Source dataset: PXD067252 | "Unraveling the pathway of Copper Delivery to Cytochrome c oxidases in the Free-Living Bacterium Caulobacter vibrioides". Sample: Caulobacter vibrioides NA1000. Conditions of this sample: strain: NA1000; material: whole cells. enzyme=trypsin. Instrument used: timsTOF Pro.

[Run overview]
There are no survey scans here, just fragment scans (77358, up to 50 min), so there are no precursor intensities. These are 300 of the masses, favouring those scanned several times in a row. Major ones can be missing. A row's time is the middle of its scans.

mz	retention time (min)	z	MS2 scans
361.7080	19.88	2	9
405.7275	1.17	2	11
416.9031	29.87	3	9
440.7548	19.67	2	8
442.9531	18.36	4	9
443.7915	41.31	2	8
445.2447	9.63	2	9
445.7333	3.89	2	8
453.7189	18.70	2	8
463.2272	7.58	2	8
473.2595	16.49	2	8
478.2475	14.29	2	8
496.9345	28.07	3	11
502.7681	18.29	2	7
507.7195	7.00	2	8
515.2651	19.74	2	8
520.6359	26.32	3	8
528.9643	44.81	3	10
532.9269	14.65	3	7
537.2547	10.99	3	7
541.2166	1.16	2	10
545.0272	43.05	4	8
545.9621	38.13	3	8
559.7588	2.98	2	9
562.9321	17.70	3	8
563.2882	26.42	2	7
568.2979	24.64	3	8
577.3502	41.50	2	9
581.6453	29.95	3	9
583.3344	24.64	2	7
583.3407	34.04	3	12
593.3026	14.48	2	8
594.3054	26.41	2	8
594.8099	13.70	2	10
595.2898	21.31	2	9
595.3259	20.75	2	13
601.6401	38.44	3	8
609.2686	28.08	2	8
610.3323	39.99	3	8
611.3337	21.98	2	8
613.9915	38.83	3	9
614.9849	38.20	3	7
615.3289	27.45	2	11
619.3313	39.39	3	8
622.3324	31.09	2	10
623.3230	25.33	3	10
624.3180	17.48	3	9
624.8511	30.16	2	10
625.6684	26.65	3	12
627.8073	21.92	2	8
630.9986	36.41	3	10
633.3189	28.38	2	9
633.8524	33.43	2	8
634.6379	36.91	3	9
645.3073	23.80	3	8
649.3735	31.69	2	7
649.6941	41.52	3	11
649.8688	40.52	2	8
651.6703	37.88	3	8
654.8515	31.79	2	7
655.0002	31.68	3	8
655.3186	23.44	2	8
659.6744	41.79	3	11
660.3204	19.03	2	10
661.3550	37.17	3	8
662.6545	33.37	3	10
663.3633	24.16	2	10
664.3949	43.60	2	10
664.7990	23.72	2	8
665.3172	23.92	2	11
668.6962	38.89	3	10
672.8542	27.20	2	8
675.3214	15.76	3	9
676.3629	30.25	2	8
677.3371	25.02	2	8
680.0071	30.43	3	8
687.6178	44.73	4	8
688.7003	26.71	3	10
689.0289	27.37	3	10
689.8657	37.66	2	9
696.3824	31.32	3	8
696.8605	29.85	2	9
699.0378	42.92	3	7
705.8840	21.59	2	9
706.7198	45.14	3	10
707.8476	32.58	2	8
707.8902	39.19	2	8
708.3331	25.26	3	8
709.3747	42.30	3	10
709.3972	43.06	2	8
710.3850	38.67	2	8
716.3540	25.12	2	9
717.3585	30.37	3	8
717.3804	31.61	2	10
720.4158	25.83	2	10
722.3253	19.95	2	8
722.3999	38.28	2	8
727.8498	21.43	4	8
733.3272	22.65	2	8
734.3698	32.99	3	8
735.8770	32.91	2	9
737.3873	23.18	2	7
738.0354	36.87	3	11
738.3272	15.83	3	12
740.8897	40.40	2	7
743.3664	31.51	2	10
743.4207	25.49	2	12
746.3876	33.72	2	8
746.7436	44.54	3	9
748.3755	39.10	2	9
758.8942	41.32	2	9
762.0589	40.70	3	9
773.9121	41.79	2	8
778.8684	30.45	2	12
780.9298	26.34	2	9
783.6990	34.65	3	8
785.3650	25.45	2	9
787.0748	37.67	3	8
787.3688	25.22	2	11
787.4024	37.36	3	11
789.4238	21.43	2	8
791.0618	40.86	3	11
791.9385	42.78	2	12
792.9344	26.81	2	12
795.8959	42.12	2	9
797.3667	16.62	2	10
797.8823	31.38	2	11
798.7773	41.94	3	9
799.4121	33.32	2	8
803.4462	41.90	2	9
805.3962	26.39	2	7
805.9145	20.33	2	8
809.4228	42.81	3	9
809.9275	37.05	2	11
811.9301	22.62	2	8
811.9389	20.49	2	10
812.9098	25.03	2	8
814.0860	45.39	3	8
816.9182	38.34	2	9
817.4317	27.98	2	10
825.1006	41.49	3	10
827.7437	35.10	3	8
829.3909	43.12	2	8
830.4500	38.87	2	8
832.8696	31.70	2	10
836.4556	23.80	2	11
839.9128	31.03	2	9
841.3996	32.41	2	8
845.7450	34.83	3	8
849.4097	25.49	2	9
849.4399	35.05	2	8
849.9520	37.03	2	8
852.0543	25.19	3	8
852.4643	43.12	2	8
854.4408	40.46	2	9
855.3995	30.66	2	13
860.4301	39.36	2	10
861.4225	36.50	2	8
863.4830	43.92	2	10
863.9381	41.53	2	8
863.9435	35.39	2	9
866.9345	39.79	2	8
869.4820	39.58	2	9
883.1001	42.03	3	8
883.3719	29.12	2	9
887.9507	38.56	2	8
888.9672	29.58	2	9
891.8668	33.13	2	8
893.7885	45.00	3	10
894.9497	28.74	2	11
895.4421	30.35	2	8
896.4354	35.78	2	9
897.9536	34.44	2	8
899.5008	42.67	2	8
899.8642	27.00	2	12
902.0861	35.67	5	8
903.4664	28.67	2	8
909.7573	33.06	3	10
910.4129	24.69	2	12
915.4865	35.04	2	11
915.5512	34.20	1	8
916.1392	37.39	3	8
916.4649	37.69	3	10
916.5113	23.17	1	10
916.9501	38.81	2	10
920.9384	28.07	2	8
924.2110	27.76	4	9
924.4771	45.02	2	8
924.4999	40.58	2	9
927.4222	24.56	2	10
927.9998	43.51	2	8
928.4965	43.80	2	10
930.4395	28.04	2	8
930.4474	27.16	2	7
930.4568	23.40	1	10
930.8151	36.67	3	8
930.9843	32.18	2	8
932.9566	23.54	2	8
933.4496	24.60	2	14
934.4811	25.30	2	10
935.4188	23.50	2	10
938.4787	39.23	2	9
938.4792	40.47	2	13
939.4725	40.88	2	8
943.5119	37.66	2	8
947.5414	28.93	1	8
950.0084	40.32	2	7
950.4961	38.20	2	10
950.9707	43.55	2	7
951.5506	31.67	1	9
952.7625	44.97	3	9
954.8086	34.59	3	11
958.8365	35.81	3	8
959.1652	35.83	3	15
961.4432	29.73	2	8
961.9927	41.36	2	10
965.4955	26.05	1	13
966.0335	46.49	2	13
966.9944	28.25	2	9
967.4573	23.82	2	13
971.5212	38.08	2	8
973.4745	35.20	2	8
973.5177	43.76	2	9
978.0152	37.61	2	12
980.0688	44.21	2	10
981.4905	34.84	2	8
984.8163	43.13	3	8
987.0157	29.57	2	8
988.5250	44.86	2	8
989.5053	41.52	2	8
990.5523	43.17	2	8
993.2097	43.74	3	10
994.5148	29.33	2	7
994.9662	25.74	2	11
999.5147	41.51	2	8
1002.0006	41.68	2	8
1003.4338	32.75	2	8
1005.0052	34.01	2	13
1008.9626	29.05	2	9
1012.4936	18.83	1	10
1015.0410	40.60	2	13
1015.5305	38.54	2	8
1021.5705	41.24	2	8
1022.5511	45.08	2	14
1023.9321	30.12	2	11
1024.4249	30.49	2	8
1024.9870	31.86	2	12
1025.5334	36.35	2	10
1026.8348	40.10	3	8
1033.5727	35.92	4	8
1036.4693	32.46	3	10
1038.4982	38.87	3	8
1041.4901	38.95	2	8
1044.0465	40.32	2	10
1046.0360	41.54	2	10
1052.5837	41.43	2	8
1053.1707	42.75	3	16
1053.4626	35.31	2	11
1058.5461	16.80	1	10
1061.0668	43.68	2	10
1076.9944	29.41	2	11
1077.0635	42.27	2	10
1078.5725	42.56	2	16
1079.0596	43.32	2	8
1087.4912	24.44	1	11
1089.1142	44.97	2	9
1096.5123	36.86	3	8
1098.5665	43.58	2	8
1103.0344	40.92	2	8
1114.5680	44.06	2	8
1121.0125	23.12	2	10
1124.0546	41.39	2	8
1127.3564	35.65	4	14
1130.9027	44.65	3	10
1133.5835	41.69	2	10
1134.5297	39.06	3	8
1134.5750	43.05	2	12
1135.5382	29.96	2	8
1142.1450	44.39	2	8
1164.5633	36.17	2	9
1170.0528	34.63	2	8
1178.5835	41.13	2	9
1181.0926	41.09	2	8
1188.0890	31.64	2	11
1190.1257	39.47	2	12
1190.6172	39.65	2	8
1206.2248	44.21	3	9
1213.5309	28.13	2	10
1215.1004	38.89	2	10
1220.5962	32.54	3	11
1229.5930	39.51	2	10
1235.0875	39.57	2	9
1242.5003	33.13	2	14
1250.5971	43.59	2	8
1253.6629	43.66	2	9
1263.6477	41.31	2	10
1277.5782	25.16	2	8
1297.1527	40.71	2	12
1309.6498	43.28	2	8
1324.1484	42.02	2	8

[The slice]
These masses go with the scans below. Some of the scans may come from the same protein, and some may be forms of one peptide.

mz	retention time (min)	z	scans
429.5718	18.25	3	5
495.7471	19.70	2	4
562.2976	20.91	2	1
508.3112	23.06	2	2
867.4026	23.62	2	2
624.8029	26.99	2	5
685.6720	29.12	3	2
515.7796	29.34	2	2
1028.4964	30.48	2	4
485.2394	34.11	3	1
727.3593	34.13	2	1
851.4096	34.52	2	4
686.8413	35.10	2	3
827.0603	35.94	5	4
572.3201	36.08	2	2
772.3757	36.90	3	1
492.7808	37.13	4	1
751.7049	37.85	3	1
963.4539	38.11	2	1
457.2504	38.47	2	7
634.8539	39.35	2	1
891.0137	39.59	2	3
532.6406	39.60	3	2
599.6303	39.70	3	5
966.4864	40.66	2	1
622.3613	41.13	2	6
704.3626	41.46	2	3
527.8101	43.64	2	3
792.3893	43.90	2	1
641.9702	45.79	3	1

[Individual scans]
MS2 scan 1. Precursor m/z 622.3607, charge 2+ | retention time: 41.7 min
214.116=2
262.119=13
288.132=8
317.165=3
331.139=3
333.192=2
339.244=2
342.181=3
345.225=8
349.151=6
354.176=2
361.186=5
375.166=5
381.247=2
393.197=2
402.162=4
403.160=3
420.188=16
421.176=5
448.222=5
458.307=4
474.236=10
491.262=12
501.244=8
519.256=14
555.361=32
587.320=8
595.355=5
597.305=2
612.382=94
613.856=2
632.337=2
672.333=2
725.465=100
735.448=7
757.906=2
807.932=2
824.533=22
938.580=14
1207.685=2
Annotated peaks: 345.225 = y3; 458.307 = y4; 555.361 = y5; 612.382 = y6; 725.465 = y7; 824.533 = y8; 938.580 = y9; 420.188 = b4; 519.256 = b5; 632.337 = b6; 595.355 = y6-NH3; 288.132 = b3-H2O; 403.160 = b4-NH3; 501.244 = b5-H2O; 672.333 = b7-NH3; 491.262 = a5; 613.856 = prec-NH3++; 262.119 = int. FN; 331.139 = int. SFN-H2O; 349.151 = int. SFN; 361.186 = int. FNV; 381.247 = int. LGPL; 448.222 = int. SFNV
Best hit: ASFNVLGPLVAR - 99%
Protein: UDP-N-acetylglucosamine 1-carboxyvinyltransferase (murA, B8GZB1)

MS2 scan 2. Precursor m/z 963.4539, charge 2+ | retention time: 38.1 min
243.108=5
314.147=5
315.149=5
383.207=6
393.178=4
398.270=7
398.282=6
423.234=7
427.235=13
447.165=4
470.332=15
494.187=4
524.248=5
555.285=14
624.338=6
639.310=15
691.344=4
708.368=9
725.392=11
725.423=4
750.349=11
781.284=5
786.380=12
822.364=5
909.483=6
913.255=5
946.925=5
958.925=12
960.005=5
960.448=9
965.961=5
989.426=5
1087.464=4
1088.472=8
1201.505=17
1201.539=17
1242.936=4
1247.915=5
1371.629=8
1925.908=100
Annotated peaks: 423.234 = y3; 639.310 = y5; 786.380 = y6; 1087.464 = y9; 1201.505 = y10; 1371.629 = y12; 750.349 = y13++; 314.147 = b3; 427.235 = b4; 555.285 = b5; 725.392 = b7; 708.368 = b7-NH3; 1925.908 = prec
Best hit: ANQLQGLNGEDFSEFTR - 99%
Protein: Ice nucleation protein (CCNA_02815, A0A0H3CD61)

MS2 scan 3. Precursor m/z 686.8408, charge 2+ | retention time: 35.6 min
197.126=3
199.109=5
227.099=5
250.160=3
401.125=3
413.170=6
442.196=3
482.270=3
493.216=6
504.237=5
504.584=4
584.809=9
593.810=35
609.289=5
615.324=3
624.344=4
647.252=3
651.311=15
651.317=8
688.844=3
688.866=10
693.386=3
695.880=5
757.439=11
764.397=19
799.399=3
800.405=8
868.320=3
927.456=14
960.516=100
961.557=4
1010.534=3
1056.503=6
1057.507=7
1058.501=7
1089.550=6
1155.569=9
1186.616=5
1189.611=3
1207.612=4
Annotated peaks: 504.237 = y4; 651.311 = y5; 764.397 = y6; 960.516 = y8; 1089.550 = y9; 1186.616 = y10; 593.810 = y10++; 413.170 = b4; 609.289 = b6; 584.809 = y10-H2O++
Best hit: GEPEPVIFEEAR - 99%
Protein: Anhydro-N-acetylmuramic acid kinase (anmK, Q9A757)

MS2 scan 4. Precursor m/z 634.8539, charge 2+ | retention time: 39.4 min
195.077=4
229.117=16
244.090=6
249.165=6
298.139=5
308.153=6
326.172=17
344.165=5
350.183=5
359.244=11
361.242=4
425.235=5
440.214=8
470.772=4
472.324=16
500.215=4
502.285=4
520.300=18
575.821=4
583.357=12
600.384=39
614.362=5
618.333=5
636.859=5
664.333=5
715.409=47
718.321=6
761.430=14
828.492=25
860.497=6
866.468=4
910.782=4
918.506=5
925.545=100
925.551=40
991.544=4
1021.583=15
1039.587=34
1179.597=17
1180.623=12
Annotated peaks: none
Best hit: unassigned
Several fragments fit a peptide of similar m/z: VENPIDQIIAR (2+, m/z 634.35): 229.117 = b2; 440.214 = b4; 472.324 = y4; 600.384 = y5; 715.409 = y6; 828.492 = y7; 925.545 = y8; 1039.587 = y9

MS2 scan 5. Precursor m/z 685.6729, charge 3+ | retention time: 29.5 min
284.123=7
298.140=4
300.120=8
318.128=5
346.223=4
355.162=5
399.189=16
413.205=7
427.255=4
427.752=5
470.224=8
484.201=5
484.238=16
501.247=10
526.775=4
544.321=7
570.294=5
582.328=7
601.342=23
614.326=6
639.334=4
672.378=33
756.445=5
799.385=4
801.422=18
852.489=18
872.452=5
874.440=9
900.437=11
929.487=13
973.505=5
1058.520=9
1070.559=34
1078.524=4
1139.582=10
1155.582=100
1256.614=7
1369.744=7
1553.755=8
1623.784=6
Annotated peaks: 544.321 = y5; 601.342 = y6; 672.378 = y7; 801.422 = y8; 872.452 = y9; 929.487 = y10; 1058.520 = y11; 1155.582 = y12; 1256.614 = y13; 1553.755 = y16; 318.128 = b3; 799.385 = b8; 900.437 = b9; 300.120 = b3-H2O; 413.205 = b4-H2O; 484.238 = b5-H2O; 284.123 = int. PEG; 298.140 = int. APE; 355.162 = int. PEGA; 399.189 = int. PEAT; 484.201 = int. PEGAE
Best hit: TDTIAPEATPEGAEAGQAGIR - 99%
Protein: Protein-export protein SecB (secB, B8GW20)

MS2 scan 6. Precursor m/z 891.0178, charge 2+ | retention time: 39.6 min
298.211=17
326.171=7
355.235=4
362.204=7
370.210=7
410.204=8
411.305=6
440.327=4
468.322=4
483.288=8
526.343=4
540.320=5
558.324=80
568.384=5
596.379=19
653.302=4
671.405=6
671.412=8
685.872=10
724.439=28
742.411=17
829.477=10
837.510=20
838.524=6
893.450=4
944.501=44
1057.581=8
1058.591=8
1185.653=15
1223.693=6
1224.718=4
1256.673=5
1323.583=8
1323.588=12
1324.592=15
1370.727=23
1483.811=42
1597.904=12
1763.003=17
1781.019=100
Annotated peaks: 362.204 = y4; 558.324 = y6; 671.412 = y7; 829.477 = y9; 944.501 = y10; 1057.581 = y11; 1185.653 = y12; 1256.673 = y13; 1370.727 = y15; 685.872 = y15++; 1483.811 = y16; 742.411 = y16++; 298.211 = b3; 468.322 = b5; 596.379 = b7; 724.439 = b8; 837.510 = b9; 1223.693 = b13; 540.320 = y6-H2O; 568.384 = a7; 1781.019 = prec; 355.235 = int. AIIG; 370.210 = int. GAQL; 1058.591 = y11 isotope
Best hit: IAIIGGAQLN[+0.9840]GTIPVSGAK - 99%
Protein: UDP-N-acetylglucosamine 1-carboxyvinyltransferase (murA, B8GZB1)

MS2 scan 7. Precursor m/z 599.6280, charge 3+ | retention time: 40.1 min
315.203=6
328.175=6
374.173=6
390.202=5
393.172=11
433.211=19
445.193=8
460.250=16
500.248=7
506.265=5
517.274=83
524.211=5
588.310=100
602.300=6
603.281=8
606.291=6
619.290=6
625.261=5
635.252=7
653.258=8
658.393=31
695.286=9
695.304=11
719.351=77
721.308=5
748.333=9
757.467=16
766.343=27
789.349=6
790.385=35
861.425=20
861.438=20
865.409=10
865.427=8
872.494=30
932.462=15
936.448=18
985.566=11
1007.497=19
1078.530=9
Annotated peaks: 460.250 = y4; 517.274 = y5; 588.310 = y6; 719.351 = y7; 790.385 = y8; 861.425 = y9; 932.462 = y10; 374.173 = b3; 695.304 = b6; 766.343 = b7; 865.409 = b8; 936.448 = b9; 1007.497 = b10; 1078.530 = b11; 500.248 = y5-NH3; 748.333 = b7-H2O
Best hit: IEMGTYAVAAAMAGGEVR - 99%
Protein: UDP-N-acetylglucosamine 1-carboxyvinyltransferase (murA, B8GZB1)

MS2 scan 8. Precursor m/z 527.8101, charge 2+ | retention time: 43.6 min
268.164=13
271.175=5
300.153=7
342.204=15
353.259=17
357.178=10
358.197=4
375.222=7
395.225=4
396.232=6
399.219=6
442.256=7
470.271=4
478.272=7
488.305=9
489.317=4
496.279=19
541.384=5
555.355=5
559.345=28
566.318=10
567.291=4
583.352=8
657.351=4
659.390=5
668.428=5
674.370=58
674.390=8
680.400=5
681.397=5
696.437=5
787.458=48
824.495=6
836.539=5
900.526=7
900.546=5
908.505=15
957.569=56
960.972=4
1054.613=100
Annotated peaks: 375.222 = y3; 488.305 = y4; 559.345 = y5; 674.370 = y6; 787.458 = y7; 900.546 = y8; 957.569 = y9; 268.164 = b3; 496.279 = b5; 680.400 = b7; 908.505 = b9; 358.197 = y3-NH3; 271.175 = y5-H2O++; 657.351 = y6-NH3; 442.256 = y8-NH3++; 470.271 = y9-H2O++; 478.272 = b5-H2O; 1054.613 = prec; 300.153 = int. IDA; 342.204 = int. LID
Best hit: PGLIDALLDK - 99%
Protein: UDP-N-acetylglucosamine 1-carboxyvinyltransferase (murA, B8GZB1)

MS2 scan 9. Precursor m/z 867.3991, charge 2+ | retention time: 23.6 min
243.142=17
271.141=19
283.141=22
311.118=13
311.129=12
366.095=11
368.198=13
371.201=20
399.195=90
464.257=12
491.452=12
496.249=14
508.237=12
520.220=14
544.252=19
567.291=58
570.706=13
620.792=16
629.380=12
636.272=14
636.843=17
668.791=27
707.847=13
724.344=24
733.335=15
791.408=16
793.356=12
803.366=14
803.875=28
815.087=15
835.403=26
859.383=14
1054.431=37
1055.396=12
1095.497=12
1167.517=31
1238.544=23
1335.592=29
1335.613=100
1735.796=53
Annotated peaks: 636.272 = y5; 1054.431 = y9; 1167.517 = y10; 1238.544 = y11; 1335.613 = y12; 803.366 = y15++; 271.141 = b4; 399.195 = b5; 496.249 = b6; 567.291 = b7; 371.201 = a5; 835.403 = prec-CH4SO++
Best hit: AGAAQPAIDM[+15.9949]GVEM[+15.9949]NAR - 90%
Protein: Protein-export protein SecB (secB, B8GW20)

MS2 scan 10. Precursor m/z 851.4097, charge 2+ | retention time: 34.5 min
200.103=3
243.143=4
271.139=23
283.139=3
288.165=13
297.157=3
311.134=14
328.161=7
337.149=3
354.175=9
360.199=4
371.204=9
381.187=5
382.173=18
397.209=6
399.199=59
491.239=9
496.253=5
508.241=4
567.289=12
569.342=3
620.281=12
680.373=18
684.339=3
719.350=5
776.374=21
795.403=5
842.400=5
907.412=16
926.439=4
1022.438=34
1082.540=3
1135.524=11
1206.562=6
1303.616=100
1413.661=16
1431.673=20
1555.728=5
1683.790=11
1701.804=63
Compared with scan 9, this peptide measures about 31.98 Da lighter. Recurring here: scan 9's b4, b5, b6 and b7. Shifted by that mass: that scan's y9 to 1022.438, y10 to 1135.524, y11 to 1206.562, y12 to 1303.616.
Annotated peaks: 360.199 = y3; 491.239 = y4; 620.281 = y5; 719.350 = y6; 776.374 = y7; 907.412 = y8; 1022.438 = y9; 1135.524 = y10; 1206.562 = y11; 1303.616 = y12; 1431.673 = y13; 200.103 = b3; 271.139 = b4; 399.199 = b5; 496.253 = b6; 567.289 = b7; 680.373 = b8; 795.403 = b9; 926.439 = b10; 1082.540 = b12; 1413.661 = y13-H2O; 1555.728 = y15-H2O; 381.187 = b5-H2O; 382.173 = b5-NH3; 243.143 = a4; 371.204 = a5; 842.400 = prec-H2O++; 1701.804 = prec; 297.157 = int. AQP; 328.161 = int. GAAQ; 397.209 = int. PAID
Best hit: AGAAQPAIDMGVEMNAR - 99%
Protein: Protein-export protein SecB (secB, B8GW20)

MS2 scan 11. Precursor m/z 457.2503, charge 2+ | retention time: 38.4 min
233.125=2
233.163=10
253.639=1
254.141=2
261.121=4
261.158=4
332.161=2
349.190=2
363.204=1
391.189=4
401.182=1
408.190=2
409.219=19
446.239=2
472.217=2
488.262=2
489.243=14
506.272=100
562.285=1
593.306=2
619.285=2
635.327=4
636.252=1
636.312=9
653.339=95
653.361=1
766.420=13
Annotated peaks: 409.219 = y3; 506.272 = y4; 253.639 = y4++; 653.339 = y5; 766.420 = y6; 261.158 = b2; 488.262 = y4-H2O; 489.243 = y4-NH3; 636.312 = y5-NH3; 233.163 = a2; 261.121 = int. PY; 332.161 = int. PYA; 408.190 = int. FPY
Best hit: FLFPYAR - 99%
Protein: Protein-export protein SecB (secB, B8GW20)

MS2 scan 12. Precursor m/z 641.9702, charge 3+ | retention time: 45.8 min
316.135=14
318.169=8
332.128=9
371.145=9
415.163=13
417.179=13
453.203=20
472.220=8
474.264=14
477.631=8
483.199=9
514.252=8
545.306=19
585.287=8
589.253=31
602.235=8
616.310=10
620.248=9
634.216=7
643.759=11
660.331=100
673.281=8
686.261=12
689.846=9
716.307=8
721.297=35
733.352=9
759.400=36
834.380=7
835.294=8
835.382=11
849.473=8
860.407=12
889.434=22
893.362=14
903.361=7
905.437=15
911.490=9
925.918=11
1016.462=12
Annotated peaks: 474.264 = y4; 545.306 = y5; 660.331 = y6; 759.400 = y7; 721.297 = b6; 834.380 = b7; 905.437 = b8; 316.135 = b3-H2O; 1016.462 = b9-H2O; 332.128 = int. AEM; 417.179 = int. MVDA
Best hit: TTMQQMIAEMVDADIAR - 90%
Protein: GDP-mannose 4,6-dehydratase (gmd, O85352)

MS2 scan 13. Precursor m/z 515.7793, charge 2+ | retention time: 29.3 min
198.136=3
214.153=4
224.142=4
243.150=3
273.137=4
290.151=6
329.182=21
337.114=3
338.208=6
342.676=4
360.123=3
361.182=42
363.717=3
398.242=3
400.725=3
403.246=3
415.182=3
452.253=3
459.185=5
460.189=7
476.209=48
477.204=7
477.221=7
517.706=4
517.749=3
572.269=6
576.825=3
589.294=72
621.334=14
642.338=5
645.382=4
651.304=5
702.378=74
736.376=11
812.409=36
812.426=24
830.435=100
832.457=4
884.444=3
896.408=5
Annotated peaks: 361.182 = y3; 476.209 = y4; 589.294 = y5; 702.378 = y6; 830.435 = y7; 329.182 = b3; 459.185 = y4-NH3; 572.269 = y5-NH3; 812.426 = y7-H2O; 415.182 = int. LDAD
Best hit: TVQLLDADR - 99%
Protein: Anhydro-N-acetylmuramic acid kinase (anmK, Q9A757)

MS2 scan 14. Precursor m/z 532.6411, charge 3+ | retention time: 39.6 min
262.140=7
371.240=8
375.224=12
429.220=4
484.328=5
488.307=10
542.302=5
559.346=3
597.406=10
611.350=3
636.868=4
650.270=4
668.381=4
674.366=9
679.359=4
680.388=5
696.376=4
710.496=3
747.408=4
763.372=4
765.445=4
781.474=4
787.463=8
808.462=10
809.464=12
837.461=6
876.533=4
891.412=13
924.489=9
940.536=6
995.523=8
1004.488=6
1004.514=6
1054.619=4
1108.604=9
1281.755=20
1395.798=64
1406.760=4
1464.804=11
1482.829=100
Compared with scan 8, this peptide measures about 541.30 Da heavier. The peaks in common include scan 8's y3, y4, y5, y6 and y7. Moved by the same mass: that scan's b3 to 809.464 (b8 here).
Annotated peaks: 262.140 = y2; 375.224 = y3; 488.307 = y4; 559.346 = y5; 674.366 = y6; 787.463 = y7; 1054.619 = y10; 1281.755 = y12; 1395.798 = y13; 1482.829 = y14; 542.302 = b5; 696.376 = b7; 809.464 = b8; 1108.604 = b11; 611.350 = b12++; 940.536 = y9-NH3; 1464.804 = y14-H2O; 679.359 = b7-NH3; 668.381 = a7; 429.220 = int. SNAR
Best hit: LSNARPGLIDALLDK - 99%
Protein: UDP-N-acetylglucosamine 1-carboxyvinyltransferase (murA, B8GZB1)

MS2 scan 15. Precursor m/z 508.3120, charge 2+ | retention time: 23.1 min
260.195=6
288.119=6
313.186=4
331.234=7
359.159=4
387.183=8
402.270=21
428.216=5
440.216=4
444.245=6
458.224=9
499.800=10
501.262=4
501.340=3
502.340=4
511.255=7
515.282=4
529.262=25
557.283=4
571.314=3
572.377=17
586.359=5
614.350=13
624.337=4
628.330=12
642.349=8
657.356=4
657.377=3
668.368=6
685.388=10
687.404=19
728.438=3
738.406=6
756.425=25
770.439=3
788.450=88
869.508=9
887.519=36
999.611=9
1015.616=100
Annotated peaks: 260.195 = y2; 331.234 = y3; 402.270 = y4; 501.340 = y5; 572.377 = y6; 687.404 = y7; 788.450 = y8; 887.519 = y9; 444.245 = b4; 515.282 = b5; 614.350 = b6; 685.388 = b7; 756.425 = b8; 869.508 = b9; 770.439 = y8-H2O; 586.359 = a6; 499.800 = prec-NH3++; 1015.616 = prec; 288.119 = int. TDA; 313.186 = int. AVAA
Best hit: KVTDAVAAIK - 99%
Protein: GDP-mannose 4,6-dehydratase (gmd, O85352)

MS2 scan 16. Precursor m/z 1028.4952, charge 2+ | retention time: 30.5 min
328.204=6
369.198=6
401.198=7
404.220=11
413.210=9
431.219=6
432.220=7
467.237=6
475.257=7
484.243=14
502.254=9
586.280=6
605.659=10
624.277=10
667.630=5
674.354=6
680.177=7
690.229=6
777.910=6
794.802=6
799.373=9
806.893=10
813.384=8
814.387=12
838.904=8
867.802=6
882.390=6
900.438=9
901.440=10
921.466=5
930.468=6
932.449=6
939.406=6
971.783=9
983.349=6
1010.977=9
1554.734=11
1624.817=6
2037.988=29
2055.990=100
Against scan 5, this peptide measures about 0.98 Da heavier. Shared peaks include scan 5's b8 and b9. Shifted by that mass: that scan's y10 to 930.468, y16 to 1554.734.
Annotated peaks: 930.468 = y10; 1554.734 = y16; 813.384 = y17++; 431.219 = b4; 502.254 = b5; 799.373 = b8; 900.438 = b9; 328.204 = y3-NH3; 413.210 = b4-H2O; 484.243 = b5-H2O; 2055.990 = prec
Best hit: TDTIAPEATPEGAEAGQ[+0.9840]AGIR - 75%
Protein: Protein-export protein SecB (secB, B8GW20), if the peptide is right

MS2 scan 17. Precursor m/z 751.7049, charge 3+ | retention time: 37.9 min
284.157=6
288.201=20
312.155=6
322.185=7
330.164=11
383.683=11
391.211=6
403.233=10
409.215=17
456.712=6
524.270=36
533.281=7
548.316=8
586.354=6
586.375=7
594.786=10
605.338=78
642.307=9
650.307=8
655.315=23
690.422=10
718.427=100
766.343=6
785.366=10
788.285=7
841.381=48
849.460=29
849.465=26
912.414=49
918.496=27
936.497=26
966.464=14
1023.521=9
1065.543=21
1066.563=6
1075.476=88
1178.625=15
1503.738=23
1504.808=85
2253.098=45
Annotated peaks: 288.201 = y2; 403.233 = y3; 655.315 = y5; 841.381 = y7; 912.414 = y8; 456.712 = y8++; 1075.476 = y9; 594.786 = y10++; 966.464 = y17++; 322.185 = b3; 409.215 = b4; 605.338 = b6; 718.427 = b7; 849.465 = b8; 936.497 = b9; 1065.543 = b10; 533.281 = b10++; 1178.625 = b11; 766.343 = y6-H2O; 383.683 = y6-H2O++; 650.307 = y11-H2O++; 391.211 = b4-H2O; 918.496 = b9-H2O; 524.270 = b10-H2O++; 2253.098 = prec; 312.155 = int. SEI-H2O; 330.164 = int. SEI
Best hit: HALSPVLMSEIYAGEDHDLR - 99%
Protein: alpha-L-rhamnosidase (CCNA_01029, A0A0H3C8G4)

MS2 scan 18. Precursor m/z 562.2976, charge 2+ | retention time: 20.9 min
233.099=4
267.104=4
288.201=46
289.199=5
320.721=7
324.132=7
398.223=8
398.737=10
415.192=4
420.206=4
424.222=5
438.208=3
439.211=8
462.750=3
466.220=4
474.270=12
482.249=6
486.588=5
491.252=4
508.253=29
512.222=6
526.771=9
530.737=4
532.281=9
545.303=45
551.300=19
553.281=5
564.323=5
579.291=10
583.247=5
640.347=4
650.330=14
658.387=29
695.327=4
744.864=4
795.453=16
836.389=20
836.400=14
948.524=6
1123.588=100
Annotated peaks: 288.201 = y2; 474.270 = y4; 545.303 = y5; 658.387 = y6; 795.453 = y7; 398.223 = y7++; 462.750 = y8++; 491.252 = y9++; 526.771 = y10++; 579.291 = b6; 650.330 = b7; 836.389 = b9; 482.249 = y9-H2O++; 553.281 = prec-H2O++; 1123.588 = prec; 324.132 = int. GEH
Best hit: AAGEHLAADIR - 99%
Protein: alpha-L-rhamnosidase (CCNA_01029, A0A0H3C8G4)

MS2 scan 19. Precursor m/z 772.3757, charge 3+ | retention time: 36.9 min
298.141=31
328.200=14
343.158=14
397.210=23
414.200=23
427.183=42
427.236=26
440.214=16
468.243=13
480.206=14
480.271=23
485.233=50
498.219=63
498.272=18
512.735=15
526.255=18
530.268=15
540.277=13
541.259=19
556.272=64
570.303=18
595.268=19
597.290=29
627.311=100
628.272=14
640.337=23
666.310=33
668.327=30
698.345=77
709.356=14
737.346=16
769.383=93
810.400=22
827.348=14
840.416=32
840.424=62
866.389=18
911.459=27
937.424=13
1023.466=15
Annotated peaks: none
Best hit: unassigned

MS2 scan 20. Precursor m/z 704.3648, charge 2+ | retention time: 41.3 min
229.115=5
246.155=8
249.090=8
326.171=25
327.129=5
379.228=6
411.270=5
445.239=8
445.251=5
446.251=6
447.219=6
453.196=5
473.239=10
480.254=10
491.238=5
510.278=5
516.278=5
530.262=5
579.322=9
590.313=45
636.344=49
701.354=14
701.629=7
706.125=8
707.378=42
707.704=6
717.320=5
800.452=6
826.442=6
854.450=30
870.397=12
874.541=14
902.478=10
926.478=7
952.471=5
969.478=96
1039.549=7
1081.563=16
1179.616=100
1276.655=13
Annotated peaks: 246.155 = y2; 480.254 = y4; 579.322 = y5; 636.344 = y6; 707.378 = y7; 854.450 = y8; 969.478 = y9; 1179.616 = y11; 590.313 = y11++; 229.115 = b2; 326.171 = b3; 701.354 = b6; 473.239 = int. PIDF
Best hit: IDPIDFAGVYAAR - 99%
Protein: Protein-export protein SecB (secB, B8GW20)

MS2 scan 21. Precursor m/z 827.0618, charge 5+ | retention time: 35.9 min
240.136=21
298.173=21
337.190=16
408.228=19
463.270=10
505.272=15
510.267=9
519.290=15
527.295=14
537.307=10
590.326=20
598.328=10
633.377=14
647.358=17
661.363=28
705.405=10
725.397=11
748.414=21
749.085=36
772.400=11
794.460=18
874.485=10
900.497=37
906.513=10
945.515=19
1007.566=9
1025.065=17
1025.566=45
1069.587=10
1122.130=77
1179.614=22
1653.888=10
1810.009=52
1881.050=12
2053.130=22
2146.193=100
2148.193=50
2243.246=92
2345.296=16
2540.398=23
Annotated peaks: none
Best hit: unidentified

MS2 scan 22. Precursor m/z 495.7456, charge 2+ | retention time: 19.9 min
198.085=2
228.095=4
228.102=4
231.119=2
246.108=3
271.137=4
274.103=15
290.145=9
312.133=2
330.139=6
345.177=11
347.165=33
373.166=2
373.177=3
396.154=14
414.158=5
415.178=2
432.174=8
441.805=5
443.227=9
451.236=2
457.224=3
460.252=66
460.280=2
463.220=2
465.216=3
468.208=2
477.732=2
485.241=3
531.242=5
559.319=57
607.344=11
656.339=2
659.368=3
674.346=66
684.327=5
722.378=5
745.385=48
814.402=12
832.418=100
Annotated peaks: 290.145 = y2; 347.165 = y3; 460.252 = y4; 559.319 = y5; 674.346 = y6; 745.385 = y7; 832.418 = y8; 246.108 = b3; 432.174 = b5; 531.242 = b6; 330.139 = y3-NH3; 443.227 = y4-NH3; 656.339 = y6-H2O; 814.402 = y8-H2O; 228.095 = b3-H2O; 414.158 = b5-H2O; 274.103 = int. SAD
Best hit: SASADVIGDR - 99%
Protein: GDP-mannose 4,6-dehydratase (gmd, O85352)

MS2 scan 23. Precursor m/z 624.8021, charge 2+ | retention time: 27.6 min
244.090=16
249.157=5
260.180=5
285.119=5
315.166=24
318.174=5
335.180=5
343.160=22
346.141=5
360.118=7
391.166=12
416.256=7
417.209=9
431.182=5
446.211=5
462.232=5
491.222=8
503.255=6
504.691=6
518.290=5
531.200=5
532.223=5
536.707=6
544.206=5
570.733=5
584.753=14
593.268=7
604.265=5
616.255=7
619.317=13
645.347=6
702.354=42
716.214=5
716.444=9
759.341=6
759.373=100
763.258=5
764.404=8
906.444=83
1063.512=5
Annotated peaks: 416.256 = y3; 702.354 = y7; 759.373 = y8; 906.444 = y9; 503.255 = y10++; 244.090 = b3; 343.160 = b4; 604.265 = b7; 315.166 = a4
Best hit: AGDVFGGGGDLQR - 99%
Protein: Uncharacterized protein (CCNA_03974, A0A0H3J4A0)

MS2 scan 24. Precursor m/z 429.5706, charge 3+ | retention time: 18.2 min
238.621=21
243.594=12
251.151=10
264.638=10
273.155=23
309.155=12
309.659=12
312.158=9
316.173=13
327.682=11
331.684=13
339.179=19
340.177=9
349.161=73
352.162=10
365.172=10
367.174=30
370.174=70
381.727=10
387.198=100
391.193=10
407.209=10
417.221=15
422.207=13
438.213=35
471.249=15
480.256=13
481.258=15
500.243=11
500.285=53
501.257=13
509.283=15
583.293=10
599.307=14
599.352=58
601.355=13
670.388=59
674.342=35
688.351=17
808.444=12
Annotated peaks: 387.198 = y3; 500.285 = y4; 599.352 = y5; 670.388 = y6; 251.151 = b2; 480.256 = b5; 688.351 = b7; 370.174 = y3-NH3; 481.258 = y9-H2O++; 599.307 = b6-H2O; 367.174 = int. HGAT
Best hit: LHGATHAVIPDR - 99%
Protein: UDP-N-acetylglucosamine 1-carboxyvinyltransferase (murA, B8GZB1)

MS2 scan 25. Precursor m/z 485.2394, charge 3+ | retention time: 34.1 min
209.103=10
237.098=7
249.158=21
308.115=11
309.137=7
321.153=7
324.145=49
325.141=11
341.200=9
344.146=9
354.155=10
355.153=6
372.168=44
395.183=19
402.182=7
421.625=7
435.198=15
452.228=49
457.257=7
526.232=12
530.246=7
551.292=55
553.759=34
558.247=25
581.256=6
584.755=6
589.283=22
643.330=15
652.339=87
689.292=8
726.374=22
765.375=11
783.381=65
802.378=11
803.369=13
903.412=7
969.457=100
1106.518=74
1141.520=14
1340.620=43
Annotated peaks: 452.228 = y3; 551.292 = y4; 652.339 = y5; 783.381 = y6; 969.457 = y7; 1106.518 = y8; 553.759 = y8++; 589.283 = y9++; 1340.620 = y10; 802.378 = b6; 903.412 = b7; 321.153 = y2-NH3; 435.198 = y3-NH3; 765.375 = y6-H2O; 249.158 = a2; 209.103 = int. AH; 324.145 = int. HW; 372.168 = int. YAH; 395.183 = int. AHW; 558.247 = int. YAHW
Best hit: LYAHWMTVNYR - 99%
Protein: GDP-mannose 4,6-dehydratase (gmd, O85352)

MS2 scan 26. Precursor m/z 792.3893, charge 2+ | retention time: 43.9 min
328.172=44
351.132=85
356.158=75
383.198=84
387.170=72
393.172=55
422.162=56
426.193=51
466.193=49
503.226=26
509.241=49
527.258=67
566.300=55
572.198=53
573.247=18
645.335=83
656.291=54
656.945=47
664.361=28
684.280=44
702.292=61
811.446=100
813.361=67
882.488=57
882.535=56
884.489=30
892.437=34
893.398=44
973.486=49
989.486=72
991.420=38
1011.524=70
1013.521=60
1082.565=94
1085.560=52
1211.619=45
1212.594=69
Annotated peaks: 811.446 = y7; 882.488 = y8; 1011.524 = y9; 1082.565 = y10; 1211.619 = y11; 573.247 = b6; 702.292 = b7; 991.420 = b10; 684.280 = b7-H2O
Best hit: GDSIEAEAFAYLAAR - 90%
Protein: Anhydro-N-acetylmuramic acid kinase (anmK, Q9A757)

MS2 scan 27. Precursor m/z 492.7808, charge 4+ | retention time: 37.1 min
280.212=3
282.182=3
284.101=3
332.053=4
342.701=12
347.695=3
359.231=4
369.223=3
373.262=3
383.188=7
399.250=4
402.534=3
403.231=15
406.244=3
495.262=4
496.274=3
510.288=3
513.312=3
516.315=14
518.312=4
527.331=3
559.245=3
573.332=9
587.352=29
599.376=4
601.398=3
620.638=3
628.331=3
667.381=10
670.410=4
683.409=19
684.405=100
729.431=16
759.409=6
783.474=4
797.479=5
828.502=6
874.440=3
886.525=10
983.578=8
Annotated peaks: none
Best hit: unknown

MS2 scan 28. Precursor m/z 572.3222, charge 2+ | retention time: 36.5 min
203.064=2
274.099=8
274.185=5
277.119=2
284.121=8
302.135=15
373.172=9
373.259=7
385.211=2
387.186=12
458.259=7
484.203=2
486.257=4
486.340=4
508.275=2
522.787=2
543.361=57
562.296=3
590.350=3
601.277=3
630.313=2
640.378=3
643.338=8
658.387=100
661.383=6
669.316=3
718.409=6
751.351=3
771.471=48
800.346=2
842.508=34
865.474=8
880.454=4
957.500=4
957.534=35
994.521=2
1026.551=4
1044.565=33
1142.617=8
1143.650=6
Annotated peaks: 274.185 = y2; 373.259 = y3; 486.340 = y4; 543.361 = y5; 658.387 = y6; 771.471 = y7; 842.508 = y8; 957.534 = y9; 1044.565 = y10; 522.787 = y10++; 302.135 = b3; 373.172 = b4; 486.257 = b5; 601.277 = b6; 640.378 = y6-H2O; 1026.551 = y10-H2O; 284.121 = b3-H2O; 458.259 = a5; 203.064 = int. SD; 385.211 = int. DGLV; 387.186 = int. SDAL
Best hit: VSDALDGLVVR - 99%
Protein: 2Fe-2S ferredoxin (fdxB, P37098)
Probably mixed in: FEFGAAALTSK (2+, m/z 571.30): 277.119 = b2; 590.350 = y6; 661.383 = y7; 718.409 = y8; 865.474 = y9; 994.521 = y10

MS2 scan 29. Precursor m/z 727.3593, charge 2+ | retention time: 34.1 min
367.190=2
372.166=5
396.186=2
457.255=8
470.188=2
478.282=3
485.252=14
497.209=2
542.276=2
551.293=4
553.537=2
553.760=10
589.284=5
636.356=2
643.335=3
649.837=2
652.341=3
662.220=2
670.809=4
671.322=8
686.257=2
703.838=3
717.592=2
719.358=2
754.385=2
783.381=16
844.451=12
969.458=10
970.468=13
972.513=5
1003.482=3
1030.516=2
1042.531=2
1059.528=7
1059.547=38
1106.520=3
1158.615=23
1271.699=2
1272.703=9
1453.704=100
The same neutral mass as scan 25, in a different charge state and at about the same time. Recurring here: scan 25's y4, y5, y6, y7, y8, y8++ and y9++.
Annotated peaks: 551.293 = y4; 652.341 = y5; 783.381 = y6; 969.458 = y7; 1106.520 = y8; 553.760 = y8++; 589.284 = y9++; 670.809 = y10++; 485.252 = b4; 671.322 = b5; 457.255 = a4; 643.335 = a5; 1453.704 = prec; 372.166 = int. YAH
Best hit: LYAHWMTVNYR - 99%
Protein: GDP-mannose 4,6-dehydratase (gmd, O85352)

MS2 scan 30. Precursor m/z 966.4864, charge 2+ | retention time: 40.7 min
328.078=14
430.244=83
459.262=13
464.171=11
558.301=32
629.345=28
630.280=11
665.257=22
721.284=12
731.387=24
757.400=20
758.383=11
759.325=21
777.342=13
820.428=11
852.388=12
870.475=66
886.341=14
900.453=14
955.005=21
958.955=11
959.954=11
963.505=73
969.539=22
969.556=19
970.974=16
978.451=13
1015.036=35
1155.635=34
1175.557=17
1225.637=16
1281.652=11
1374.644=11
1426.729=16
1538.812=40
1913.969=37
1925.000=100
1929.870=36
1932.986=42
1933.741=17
Annotated peaks: 430.244 = y4; 558.301 = y5; 629.345 = y6; 757.400 = y7; 870.475 = y8; 969.556 = y9; 1155.635 = y10; 464.171 = b4; 777.342 = b7; 1175.557 = b10; 1374.644 = b12; 1538.812 = y14-NH3; 759.325 = b7-H2O
Best hit: FDNSAEIWVLQAQPASR - 99%
Protein: DUF4908 domain-containing protein (CCNA_00546, A0A0H3C730)

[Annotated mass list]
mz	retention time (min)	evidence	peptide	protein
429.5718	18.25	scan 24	LHGATHAVIPDR	murA
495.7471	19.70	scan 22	SASADVIGDR	gmd
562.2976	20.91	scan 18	AAGEHLAADIR	alpha-L-rhamnosidase (A0A0H3C8G4)
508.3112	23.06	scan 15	KVTDAVAAIK	gmd
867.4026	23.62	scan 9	AGAAQPAIDM[+15.9949]GVEM[+15.9949]NAR	secB
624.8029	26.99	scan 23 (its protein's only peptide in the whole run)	AGDVFGGGGDLQR	Uncharacterized protein (A0A0H3J4A0) (rests on one peptide)
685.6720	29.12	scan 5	TDTIAPEATPEGAEAGQAGIR	secB
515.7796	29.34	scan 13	TVQLLDADR	anmK
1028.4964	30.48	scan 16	TDTIAPEATPEGAEAGQ[+0.9840]AGIR (uncertain)	secB, if the peptide is right
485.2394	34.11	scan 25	LYAHWMTVNYR	gmd
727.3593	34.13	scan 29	LYAHWMTVNYR	gmd
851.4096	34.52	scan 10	AGAAQPAIDMGVEMNAR	secB
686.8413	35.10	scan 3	GEPEPVIFEEAR	anmK
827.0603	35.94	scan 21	no label	-
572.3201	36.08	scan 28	VSDALDGLVVR	fdxB
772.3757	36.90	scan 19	no label	-
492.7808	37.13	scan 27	no label	-
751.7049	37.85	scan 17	HALSPVLMSEIYAGEDHDLR	alpha-L-rhamnosidase (A0A0H3C8G4)
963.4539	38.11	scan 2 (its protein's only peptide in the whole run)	ANQLQGLNGEDFSEFTR	Ice nucleation protein (A0A0H3CD61) (rests on one peptide)
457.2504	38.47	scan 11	FLFPYAR	secB
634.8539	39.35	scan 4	no label	-
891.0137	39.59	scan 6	IAIIGGAQLN[+0.9840]GTIPVSGAK	murA
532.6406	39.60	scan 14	LSNARPGLIDALLDK	murA
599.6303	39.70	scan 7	IEMGTYAVAAAMAGGEVR	murA
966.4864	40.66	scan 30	FDNSAEIWVLQAQPASR	DUF4908 domain-containing protein (A0A0H3C730)
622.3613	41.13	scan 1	ASFNVLGPLVAR	murA
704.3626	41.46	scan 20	IDPIDFAGVYAAR	secB
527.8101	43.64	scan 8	PGLIDALLDK	murA
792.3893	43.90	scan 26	GDSIEAEAFAYLAAR	anmK
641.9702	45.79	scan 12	TTMQQMIAEMVDADIAR	gmd

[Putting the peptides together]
- Scans 1, 6, 7, 8, 14 and 24: 6 peptides of UDP-N-acetylglucosamine 1-carboxyvinyltransferase (murA, B8GZB1). These scans cover residues 4-22, 97-108 and 226-270 of its 429 residues.
- Scans 3, 13 and 26: 3 peptides of Anhydro-N-acetylmuramic acid kinase (anmK, Q9A757). These scans cover residues 59-70, 118-126 and 327-341 of its 371 residues.
- Scans 5, 9, 10, 11 and 20: 4 peptides of Protein-export protein SecB (secB, B8GW20). These scans cover residues 2-22, 44-60, 116-122 and 139-151 of its 163 residues. Scan 16 may belong here too.
- Scans 12, 15, 22, 25 and 29: 4 peptides of GDP-mannose 4,6-dehydratase (gmd, O85352). These scans cover residues 36-45, 157-167, 195-204 and 305-321 of its 325 residues.
- Scans 17 and 18: 2 peptides of alpha-L-rhamnosidase (CCNA_01029, A0A0H3C8G4). These scans cover residues 427-446 and 849-859 of its 1027 residues.